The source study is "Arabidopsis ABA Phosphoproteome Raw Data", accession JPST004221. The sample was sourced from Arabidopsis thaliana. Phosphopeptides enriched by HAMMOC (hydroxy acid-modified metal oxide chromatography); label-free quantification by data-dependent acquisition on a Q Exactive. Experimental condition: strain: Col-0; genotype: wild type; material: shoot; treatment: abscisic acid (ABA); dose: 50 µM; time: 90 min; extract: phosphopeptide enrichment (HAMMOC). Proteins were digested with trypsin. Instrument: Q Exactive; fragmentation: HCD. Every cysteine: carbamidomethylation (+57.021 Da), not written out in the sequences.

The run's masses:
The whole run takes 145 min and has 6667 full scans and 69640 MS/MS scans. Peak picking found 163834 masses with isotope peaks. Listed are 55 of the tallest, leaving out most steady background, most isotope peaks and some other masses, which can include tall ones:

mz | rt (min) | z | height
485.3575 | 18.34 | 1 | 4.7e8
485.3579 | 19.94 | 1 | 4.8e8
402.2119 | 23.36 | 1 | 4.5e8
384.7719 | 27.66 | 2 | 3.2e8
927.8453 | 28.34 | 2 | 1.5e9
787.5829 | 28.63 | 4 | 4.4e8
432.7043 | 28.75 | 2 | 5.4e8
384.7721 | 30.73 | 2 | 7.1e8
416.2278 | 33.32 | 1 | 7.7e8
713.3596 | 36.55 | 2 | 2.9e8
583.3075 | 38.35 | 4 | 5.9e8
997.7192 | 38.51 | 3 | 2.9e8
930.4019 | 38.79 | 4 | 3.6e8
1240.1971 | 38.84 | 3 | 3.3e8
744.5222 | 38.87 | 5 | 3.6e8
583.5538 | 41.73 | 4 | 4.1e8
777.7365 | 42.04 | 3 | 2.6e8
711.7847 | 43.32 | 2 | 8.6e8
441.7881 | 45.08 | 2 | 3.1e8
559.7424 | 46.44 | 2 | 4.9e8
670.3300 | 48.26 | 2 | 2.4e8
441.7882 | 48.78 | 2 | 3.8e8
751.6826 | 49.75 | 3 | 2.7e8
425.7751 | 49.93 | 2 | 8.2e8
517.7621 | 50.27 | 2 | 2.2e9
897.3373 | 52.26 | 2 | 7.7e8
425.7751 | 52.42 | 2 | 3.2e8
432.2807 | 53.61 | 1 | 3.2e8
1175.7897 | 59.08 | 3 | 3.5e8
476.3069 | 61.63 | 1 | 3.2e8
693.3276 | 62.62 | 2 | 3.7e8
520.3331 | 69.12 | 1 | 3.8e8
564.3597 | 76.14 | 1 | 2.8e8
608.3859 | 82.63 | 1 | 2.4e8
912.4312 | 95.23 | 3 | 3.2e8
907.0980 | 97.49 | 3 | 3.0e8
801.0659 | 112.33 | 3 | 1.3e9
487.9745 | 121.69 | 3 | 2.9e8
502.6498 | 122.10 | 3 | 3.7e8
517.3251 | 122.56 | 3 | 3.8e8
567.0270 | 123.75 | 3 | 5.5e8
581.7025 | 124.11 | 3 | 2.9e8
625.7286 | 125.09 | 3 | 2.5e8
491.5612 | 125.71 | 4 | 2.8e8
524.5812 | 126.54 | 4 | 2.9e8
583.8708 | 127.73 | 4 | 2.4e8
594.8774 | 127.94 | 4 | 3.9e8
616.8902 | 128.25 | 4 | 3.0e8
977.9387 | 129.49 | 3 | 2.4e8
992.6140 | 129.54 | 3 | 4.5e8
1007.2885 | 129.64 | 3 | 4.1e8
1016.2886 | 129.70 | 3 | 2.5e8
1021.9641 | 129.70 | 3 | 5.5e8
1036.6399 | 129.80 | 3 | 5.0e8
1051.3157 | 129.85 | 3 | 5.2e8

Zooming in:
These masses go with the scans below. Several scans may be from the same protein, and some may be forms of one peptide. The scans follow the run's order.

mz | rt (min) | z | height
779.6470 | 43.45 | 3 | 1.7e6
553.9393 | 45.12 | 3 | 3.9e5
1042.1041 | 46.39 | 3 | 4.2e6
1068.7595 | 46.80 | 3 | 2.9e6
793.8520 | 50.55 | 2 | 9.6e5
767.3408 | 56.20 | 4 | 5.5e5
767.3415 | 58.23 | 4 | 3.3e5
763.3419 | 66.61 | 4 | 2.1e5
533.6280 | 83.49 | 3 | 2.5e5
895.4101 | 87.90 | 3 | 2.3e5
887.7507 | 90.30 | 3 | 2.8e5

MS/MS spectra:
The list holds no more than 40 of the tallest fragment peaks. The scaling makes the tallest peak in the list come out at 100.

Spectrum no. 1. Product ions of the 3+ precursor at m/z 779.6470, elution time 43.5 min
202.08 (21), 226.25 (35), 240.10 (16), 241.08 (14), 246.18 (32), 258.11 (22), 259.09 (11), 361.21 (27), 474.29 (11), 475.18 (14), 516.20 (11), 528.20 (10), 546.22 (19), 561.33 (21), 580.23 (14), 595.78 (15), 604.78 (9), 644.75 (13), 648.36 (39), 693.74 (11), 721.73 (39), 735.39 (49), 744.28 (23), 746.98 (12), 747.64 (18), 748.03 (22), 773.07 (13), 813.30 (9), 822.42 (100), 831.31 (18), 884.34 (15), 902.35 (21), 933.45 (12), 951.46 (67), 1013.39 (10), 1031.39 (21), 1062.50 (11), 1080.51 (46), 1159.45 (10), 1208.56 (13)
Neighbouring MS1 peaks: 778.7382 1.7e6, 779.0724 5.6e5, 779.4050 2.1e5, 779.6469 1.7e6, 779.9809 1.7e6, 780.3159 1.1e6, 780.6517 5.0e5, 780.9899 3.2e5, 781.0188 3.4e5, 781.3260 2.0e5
Ion assignments: 246.18 y2, 361.21 y3, 474.29 y4, 561.33 y5, 648.36 y6, 735.39 y7, 822.42 y8, 951.46 y9, 1080.51 y10, 1208.56 y11, 604.78 y11 2+, 202.08 b2, 475.18 b5, 546.22 b6, 933.45 y9-H2O, 1062.50 y10-H2O, 595.78 y11-H2O 2+, 528.20 b6-H2O, 744.28 b8-H3PO4, 831.31 b9-H3PO4, 902.35 b10-H3PO4, 1031.39 b11-H3PO4, 1159.45 b12-H3PO4, 240.10 int. EQ-H2O, 241.08 int. EE-H2O, 258.11 int. EQ, 259.09 int. EE
Peptide: SNSDAAS[Phospho]ESAEQEESSSSIDVK
Chance of being right: 50%
Not ruled out: SNSDAASES[Phospho]AEQEESSSSIDVK - 45%
Source protein: Uncharacterized protein AT4g32610 (F4D11.190, O65538)

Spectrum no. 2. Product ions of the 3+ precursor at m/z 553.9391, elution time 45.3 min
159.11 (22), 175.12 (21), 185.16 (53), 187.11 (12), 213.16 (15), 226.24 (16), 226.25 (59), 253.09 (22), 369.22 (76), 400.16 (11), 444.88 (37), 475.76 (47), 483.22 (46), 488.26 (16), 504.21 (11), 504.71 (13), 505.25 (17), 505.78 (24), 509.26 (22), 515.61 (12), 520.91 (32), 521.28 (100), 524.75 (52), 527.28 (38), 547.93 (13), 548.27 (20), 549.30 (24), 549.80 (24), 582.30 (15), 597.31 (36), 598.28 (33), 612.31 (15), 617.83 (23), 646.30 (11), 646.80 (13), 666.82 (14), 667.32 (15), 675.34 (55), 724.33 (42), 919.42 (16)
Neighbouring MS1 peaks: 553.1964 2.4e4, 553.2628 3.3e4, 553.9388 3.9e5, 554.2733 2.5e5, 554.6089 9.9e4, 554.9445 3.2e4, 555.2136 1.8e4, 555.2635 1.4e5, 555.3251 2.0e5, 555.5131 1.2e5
Ion assignments: 175.12 y1, 369.22 y3, 524.75 y9 2+, 598.28 y10 2+, 666.82 y11 2+, 444.88 y11 3+, 724.33 y12 2+, 483.22 y12 3+, 520.91 y13 3+, 213.16 b2, 612.31 b5, 646.30 b11 2+, 475.76 y9-H3PO4 2+, 549.30 y10-H3PO4 2+, 617.83 y11-H3PO4 2+, 675.34 y12-H3PO4 2+, 597.31 b11-H3PO4 2+, 185.16 a2, 521.28 precursor-H3PO4 3+, 547.93 precursor-H2O 3+, 548.27 precursor-NH3 3+, 253.09 int. DH, 400.16 int. DHF, 549.80 y10-H3PO4 2+ isotope, 646.80 b11 2+ isotope, 667.32 y11 2+ isotope
Peptide: VLDHFPATSRS[Phospho]PPR
Chance of being right: 80%
Not ruled out: VLDHFPATS[Phospho]RSPPR - 5%
Source protein: Transmembrane protein (AN1_LOCUS18386, A0A654FQ66)

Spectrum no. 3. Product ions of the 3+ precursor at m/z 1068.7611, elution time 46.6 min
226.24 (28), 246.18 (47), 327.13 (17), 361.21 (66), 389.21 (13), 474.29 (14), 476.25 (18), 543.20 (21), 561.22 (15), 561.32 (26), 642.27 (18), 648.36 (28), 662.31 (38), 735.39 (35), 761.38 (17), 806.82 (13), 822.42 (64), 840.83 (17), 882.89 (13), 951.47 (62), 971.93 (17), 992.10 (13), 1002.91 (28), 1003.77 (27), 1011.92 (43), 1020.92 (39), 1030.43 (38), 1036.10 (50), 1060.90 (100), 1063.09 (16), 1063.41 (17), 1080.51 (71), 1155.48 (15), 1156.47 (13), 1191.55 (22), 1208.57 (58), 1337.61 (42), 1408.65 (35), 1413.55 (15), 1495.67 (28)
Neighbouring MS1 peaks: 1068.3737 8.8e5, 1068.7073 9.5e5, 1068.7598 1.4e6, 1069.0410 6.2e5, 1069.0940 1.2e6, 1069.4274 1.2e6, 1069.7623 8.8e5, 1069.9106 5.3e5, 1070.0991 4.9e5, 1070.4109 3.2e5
Ion assignments: 246.18 y2, 361.21 y3, 474.29 y4, 561.32 y5, 648.36 y6, 735.39 y7, 822.42 y8, 951.47 y9, 1080.51 y10, 1208.57 y11, 1337.61 y12, 1408.65 y13, 1495.67 y14, 561.22 b5, 1413.55 b13, 1191.55 y11-NH3, 882.89 y17-H3PO4 2+, 327.13 b3-H2O, 543.20 b5-H2O, 642.27 b6-H2O, 1036.10 precursor-H3PO4 3+, 1063.09 precursor-NH3 3+
Peptide: ESQSEVKS[Phospho]NSDAAS[Phospho]ESAEQEESSSSIDVK
Chance of being right: 35%
Not ruled out: ESQSEVKSNS[Phospho]DAAS[Phospho]ESAEQEESSSSIDVK - 35%; ESQS[Phospho]EVKSNSDAAS[Phospho]ESAEQEESSSSIDVK - 5%; ESQSEVKS[Phospho]NS[Phospho]DAASESAEQEESSSSIDVK - 5%
Source protein: Uncharacterized protein AT4g32610 (F4D11.190, O65538)

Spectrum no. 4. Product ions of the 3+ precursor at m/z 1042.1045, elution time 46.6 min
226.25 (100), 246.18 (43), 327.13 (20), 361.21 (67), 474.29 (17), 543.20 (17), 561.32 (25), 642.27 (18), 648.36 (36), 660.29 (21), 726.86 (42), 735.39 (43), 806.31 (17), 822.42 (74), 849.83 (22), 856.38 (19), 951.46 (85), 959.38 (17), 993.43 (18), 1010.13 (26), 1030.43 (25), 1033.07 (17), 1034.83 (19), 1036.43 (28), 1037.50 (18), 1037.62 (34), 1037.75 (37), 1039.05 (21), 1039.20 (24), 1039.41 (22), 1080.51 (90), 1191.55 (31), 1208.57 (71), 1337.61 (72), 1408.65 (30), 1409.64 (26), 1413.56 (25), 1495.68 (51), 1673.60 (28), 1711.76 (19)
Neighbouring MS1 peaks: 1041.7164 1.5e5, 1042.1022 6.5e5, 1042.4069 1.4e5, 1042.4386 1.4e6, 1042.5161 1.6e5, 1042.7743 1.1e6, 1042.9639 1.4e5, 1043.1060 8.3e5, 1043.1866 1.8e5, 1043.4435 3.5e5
Ion assignments: 246.18 y2, 361.21 y3, 474.29 y4, 561.32 y5, 648.36 y6, 735.39 y7, 822.42 y8, 951.46 y9, 1080.51 y10, 1208.57 y11, 1337.61 y12, 1408.65 y13, 1495.68 y14, 1711.76 y16, 856.38 y16 2+, 660.29 b6, 1413.56 b13, 1191.55 y11-NH3, 327.13 b3-H2O, 543.20 b5-H2O, 642.27 b6-H2O, 806.31 b15-H2O 2+, 849.83 b16-H2O 2+, 1036.43 precursor-NH3 3+
Peptide: ESQSEVKSNS[Phospho]DAASESAEQEESSSSIDVK
Chance of being right: 50%
Not ruled out: ESQSEVKS[Phospho]NSDAASESAEQEESSSSIDVK - 30%; ESQS[Phospho]EVKSNSDAASESAEQEESSSSIDVK - 10%; ES[Phospho]QSEVKSNSDAASESAEQEESSSSIDVK - 5%
Source protein: Uncharacterized protein AT4g32610 (F4D11.190, O65538)

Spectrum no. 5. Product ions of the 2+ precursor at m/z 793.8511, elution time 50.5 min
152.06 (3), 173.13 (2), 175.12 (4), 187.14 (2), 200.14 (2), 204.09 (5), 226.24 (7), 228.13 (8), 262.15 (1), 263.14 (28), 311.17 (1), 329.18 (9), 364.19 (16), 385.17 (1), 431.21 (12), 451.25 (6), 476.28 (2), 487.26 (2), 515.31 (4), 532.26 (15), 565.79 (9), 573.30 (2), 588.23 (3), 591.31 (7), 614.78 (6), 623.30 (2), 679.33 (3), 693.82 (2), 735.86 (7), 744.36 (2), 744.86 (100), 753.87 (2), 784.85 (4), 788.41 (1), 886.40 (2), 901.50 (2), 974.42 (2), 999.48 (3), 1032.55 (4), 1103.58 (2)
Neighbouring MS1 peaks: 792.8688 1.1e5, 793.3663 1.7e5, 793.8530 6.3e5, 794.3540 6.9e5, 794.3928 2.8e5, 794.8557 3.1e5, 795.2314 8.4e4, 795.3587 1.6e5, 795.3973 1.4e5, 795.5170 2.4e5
Ion assignments: 175.12 y1, 515.31 y4, 886.40 y7, 999.48 y8, 614.78 y11 2+, 588.23 b7, 788.41 y7-H3PO4, 901.50 y8-H3PO4, 451.25 y8-H3PO4 2+, 565.79 y11-H3PO4 2+, 623.30 y12-H3PO4 2+, 974.42 b11-H3PO4, 744.86 precursor-H3PO4 2+, 784.85 precursor-H2O 2+
Peptide: SGVDGGDIGFS[Phospho]PSRR
Chance of being right: 85%
Source protein: Uncharacterized protein F24G16.150 (F24G16.150, Q9M1Y6)

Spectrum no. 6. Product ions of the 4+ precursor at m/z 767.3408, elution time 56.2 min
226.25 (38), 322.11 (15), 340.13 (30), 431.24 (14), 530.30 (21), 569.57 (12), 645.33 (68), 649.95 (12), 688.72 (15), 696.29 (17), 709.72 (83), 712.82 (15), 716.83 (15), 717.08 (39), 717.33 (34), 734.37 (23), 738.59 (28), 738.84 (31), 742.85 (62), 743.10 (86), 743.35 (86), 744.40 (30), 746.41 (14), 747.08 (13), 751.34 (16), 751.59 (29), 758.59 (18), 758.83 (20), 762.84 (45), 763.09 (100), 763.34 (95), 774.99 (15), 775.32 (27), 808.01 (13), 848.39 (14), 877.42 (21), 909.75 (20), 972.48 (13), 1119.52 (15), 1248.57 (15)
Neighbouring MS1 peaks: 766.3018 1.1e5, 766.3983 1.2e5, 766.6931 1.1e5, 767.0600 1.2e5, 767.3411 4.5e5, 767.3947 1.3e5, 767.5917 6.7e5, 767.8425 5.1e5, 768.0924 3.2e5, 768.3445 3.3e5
Ion assignments: 431.24 y3, 530.30 y4, 645.33 y5, 744.40 y6, 972.48 y8, 1119.52 y9, 1248.57 y10, 909.75 y23 3+, 716.83 y24 4+, 340.13 b3, 649.95 b17 3+, 774.99 b20 3+, 808.01 b21 3+, 322.11 b3-H2O, 742.85 precursor-H3PO4 4+, 751.34 precursor-CH4SO 4+, 762.84 precursor-H2O 4+, 763.09 precursor-NH3 4+, 717.08 y24 4+ isotope, 717.33 y24 4+ 2nd isotope, 743.10 precursor-H3PO4 4+ isotope, 743.35 precursor-H3PO4 4+ 2nd isotope, 751.59 precursor-CH4SO 4+ isotope, 763.34 precursor-NH3 4+ isotope, 775.32 b20 3+ isotope
Peptide: SDHS[Phospho]VVSRPSSSFDHIEM[Oxidation]NNVDVQQR
Chance of being right: 45%
Not ruled out: S[Phospho]DHSVVSRPSSSFDHIEM[Oxidation]NNVDVQQR - 10%; SDHSVVS[Phospho]RPSSSFDHIEM[Oxidation]NNVDVQQR - 10%; SDHSVVSRPSSS[Phospho]FDHIEM[Oxidation]NNVDVQQR - 5%
Source protein: Uncharacterized protein F24G16.150 (F24G16.150, Q9M1Y6), if the peptide is right

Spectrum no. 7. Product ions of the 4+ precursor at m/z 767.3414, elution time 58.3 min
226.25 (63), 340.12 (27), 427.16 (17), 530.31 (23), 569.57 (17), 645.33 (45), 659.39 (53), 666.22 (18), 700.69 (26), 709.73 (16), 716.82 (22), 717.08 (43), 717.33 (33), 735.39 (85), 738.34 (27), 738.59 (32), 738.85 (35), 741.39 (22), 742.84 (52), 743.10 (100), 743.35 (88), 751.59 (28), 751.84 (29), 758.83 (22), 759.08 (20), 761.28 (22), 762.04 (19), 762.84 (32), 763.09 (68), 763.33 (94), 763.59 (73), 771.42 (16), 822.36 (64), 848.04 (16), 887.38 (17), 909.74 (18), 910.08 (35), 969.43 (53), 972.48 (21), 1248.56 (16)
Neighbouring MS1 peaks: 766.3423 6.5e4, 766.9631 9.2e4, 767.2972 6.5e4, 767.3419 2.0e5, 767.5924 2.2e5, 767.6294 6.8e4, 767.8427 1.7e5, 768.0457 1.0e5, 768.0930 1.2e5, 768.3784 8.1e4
Ion assignments: 530.31 y4, 645.33 y5, 972.48 y8, 1248.56 y10, 909.74 y23 3+, 716.82 y24 4+, 340.12 b3, 427.16 b4, 742.84 precursor-H3PO4 4+, 762.84 precursor-H2O 4+, 763.09 precursor-NH3 4+, 717.08 y24 4+ isotope, 717.33 y24 4+ 2nd isotope, 743.10 precursor-H3PO4 4+ isotope, 743.35 precursor-H3PO4 4+ 2nd isotope, 763.33 precursor-NH3 4+ isotope, 763.59 precursor-NH3 4+ 2nd isotope, 910.08 y23 3+ isotope
Peptide: SDHSVVS[Phospho]RPSSSFDHIEM[Oxidation]NNVDVQQR
Chance of being right: 15%
Not ruled out: SDHSVVSRPS[Phospho]SSFDHIEM[Oxidation]NNVDVQQR - 15%; SDHSVVSRPSSS[Phospho]FDHIEM[Oxidation]NNVDVQQR - 15%; SDHSVVSRPSS[Phospho]SFDHIEM[Oxidation]NNVDVQQR - 15%
Source protein: Uncharacterized protein F24G16.150 (F24G16.150, Q9M1Y6), if the peptide is right

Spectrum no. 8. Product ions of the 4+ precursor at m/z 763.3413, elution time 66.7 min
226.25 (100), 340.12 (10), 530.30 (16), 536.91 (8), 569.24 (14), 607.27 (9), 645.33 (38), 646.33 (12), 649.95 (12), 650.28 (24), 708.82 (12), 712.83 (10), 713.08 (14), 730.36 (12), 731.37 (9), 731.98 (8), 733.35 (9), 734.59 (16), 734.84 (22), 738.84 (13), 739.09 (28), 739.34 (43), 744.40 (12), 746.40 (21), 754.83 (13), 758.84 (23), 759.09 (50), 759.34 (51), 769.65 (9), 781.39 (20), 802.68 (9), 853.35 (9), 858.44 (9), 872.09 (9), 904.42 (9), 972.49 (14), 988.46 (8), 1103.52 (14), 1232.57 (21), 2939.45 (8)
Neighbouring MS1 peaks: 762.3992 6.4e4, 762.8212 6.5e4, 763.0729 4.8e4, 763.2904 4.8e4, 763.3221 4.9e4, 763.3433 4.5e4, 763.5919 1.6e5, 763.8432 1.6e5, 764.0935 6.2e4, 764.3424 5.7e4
Ion assignments: 530.30 y4, 645.33 y5, 744.40 y6, 858.44 y7, 972.49 y8, 1103.52 y9, 1232.57 y10, 904.42 y23 3+, 712.83 y24 4+, 340.12 b3, 853.35 b15 2+, 569.24 b15 3+, 649.95 b17 3+, 769.65 b20 3+, 802.68 b21 3+, 733.35 y12-NH3 2+, 738.84 precursor-H3PO4 4+, 758.84 precursor-H2O 4+, 759.09 precursor-NH3 4+, 650.28 b17 3+ isotope, 713.08 y24 4+ isotope, 739.09 precursor-H3PO4 4+ isotope, 739.34 precursor-H3PO4 4+ 2nd isotope, 759.34 precursor-NH3 4+ isotope
Peptide: SDHS[Phospho]VVSRPSSSFDHIEMNNVDVQQR
Chance of being right: 55%
Not ruled out: SDHSVVS[Phospho]RPSSSFDHIEMNNVDVQQR - 10%; SDHSVVSRPSSS[Phospho]FDHIEMNNVDVQQR - 5%; SDHSVVSRPS[Phospho]SSFDHIEMNNVDVQQR - 5%
Source protein: Uncharacterized protein F24G16.150 (F24G16.150, Q9M1Y6), if the peptide is right

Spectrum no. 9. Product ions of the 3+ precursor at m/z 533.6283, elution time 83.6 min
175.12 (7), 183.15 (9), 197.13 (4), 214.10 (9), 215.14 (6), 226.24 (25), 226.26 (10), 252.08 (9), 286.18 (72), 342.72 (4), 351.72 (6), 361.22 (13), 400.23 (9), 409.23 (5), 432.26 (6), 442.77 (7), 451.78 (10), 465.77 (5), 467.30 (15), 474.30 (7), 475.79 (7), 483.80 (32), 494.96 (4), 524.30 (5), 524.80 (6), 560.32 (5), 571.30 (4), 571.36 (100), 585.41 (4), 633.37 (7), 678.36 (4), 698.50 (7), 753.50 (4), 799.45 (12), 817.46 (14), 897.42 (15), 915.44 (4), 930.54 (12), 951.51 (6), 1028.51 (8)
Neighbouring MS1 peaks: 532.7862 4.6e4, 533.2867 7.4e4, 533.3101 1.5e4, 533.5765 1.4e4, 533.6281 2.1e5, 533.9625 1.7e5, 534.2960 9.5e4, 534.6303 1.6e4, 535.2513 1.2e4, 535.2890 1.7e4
Ion assignments: 175.12 y1, 361.22 y3, 474.30 y4, 571.36 y5, 286.18 y5 2+, 342.72 y6 2+, 467.30 b4, 915.44 b8, 1028.51 b9, 678.36 y12-H2O 2+, 633.37 b6-H3PO4, 817.46 b8-H3PO4, 897.42 b8-H2O, 409.23 b8-H3PO4 2+, 930.54 b9-H3PO4, 465.77 b9-H3PO4 2+
Peptide: KPQIPS[Phospho]PSIPISVR
Chance of being right: 98%
Source protein: Calcium-dependent protein kinase 23 (CPK23, Q9M101)

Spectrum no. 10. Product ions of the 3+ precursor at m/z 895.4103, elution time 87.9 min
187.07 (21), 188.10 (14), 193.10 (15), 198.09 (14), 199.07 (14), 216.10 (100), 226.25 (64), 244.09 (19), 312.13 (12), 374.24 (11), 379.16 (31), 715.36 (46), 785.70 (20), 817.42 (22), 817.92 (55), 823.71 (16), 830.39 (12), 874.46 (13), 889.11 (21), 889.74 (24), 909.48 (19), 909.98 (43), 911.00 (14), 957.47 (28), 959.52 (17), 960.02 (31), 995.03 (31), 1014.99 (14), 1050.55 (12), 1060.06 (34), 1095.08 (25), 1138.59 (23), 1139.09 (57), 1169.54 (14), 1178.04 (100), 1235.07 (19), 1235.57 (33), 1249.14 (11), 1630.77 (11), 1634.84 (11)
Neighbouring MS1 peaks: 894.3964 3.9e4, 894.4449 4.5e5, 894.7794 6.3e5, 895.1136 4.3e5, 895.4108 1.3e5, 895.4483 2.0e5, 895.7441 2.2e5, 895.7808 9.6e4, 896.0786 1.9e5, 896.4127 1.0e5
Ion assignments: 374.24 y3, 715.36 y6, 830.39 y7, 1630.77 y13, 957.47 y16 2+, 1178.04 y20 2+, 785.70 y20 3+, 1235.07 y21 2+, 823.71 y21 3+, 216.10 b2, 198.09 b2-H2O, 199.07 b2-NH3, 312.13 b3-H2O, 188.10 a2, 889.74 precursor-NH3 3+, 1235.57 y21 2+ isotope
Peptide: NTNPDDNPSVTFNYFKDPEDLNK
Chance of being right: 90%
Source protein: Glucose-methanol-choline oxidoreductase N-terminal domain-containing protein (At3g56060, A0A5S9XLF4)

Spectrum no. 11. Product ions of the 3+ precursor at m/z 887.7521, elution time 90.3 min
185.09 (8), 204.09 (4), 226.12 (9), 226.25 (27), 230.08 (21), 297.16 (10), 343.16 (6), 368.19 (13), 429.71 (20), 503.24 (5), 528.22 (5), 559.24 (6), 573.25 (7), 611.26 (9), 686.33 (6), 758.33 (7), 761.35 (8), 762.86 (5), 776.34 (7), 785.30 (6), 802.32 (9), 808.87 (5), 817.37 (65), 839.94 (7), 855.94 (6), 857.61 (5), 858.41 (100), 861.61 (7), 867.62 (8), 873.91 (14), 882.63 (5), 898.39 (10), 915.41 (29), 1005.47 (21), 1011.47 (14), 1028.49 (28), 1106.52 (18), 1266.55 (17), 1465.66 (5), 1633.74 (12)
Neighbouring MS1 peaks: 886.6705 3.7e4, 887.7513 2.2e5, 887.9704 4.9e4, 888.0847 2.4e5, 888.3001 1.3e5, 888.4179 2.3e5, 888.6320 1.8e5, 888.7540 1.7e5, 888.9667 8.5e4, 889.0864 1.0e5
Ion assignments: 761.35 y6, 858.41 y7, 429.71 y7 2+, 1005.47 y8, 503.24 y8 2+, 1106.52 y9, 1266.55 y10, 1465.66 y13, 1633.74 y15, 817.37 y15 2+, 873.91 y16 2+, 230.08 b2, 343.16 b3, 559.24 b5, 802.32 b7, 915.41 b8, 1028.49 b9, 785.30 b7-NH3, 898.39 b8-NH3, 1011.47 b9-NH3, 185.09 int. PS, 226.12 int. PAG, 297.16 int. PAGA, 368.19 int. PAGAA, 528.22 int. PAGAAC
Peptide: DNIDTDQIIPAGAACTFPSNQQER
Chance of being right: 90%
Source protein: 3-isopropylmalate dehydratase small subunit 2 (SSU2, Q9ZW84)

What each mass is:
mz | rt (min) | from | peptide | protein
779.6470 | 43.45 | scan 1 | SNSDAAS[Phospho]ESAEQEESSSSIDVK (site uncertain) | F4D11.190
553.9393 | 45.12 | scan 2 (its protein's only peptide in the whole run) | VLDHFPATSRS[Phospho]PPR (site uncertain) | Transmembrane protein (A0A654FQ66) (rests on one peptide)
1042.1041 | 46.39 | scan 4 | ESQSEVKSNS[Phospho]DAASESAEQEESSSSIDVK (site uncertain) | F4D11.190
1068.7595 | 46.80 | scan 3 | ESQSEVKS[Phospho]NSDAAS[Phospho]ESAEQEESSSSIDVK (site uncertain) | F4D11.190
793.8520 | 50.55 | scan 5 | SGVDGGDIGFS[Phospho]PSRR | F24G16.150
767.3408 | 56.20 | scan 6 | SDHS[Phospho]VVSRPSSSFDHIEM[Oxidation]NNVDVQQR (only a guess) | F24G16.150, if the peptide is right
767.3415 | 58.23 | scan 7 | SDHSVVS[Phospho]RPSSSFDHIEM[Oxidation]NNVDVQQR (only a guess) | F24G16.150, if the peptide is right
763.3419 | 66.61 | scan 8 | SDHS[Phospho]VVSRPSSSFDHIEMNNVDVQQR (uncertain) | F24G16.150, if the peptide is right
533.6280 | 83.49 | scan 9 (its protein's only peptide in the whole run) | KPQIPS[Phospho]PSIPISVR | CPK23 (rests on one peptide)
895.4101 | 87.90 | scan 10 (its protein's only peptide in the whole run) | NTNPDDNPSVTFNYFKDPEDLNK | Glucose-methanol-choline oxidoreductase N-terminal domain-containing protein (A0A5S9XLF4) (rests on one peptide)
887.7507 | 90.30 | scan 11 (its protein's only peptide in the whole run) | DNIDTDQIIPAGAACTFPSNQQER | SSU2 (rests on one peptide)

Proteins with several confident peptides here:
- Scans 1, 3 and 4: 2 peptides of Uncharacterized protein AT4g32610 (F4D11.190, O65538). These scans cover residues 234-262 of its 557 residues.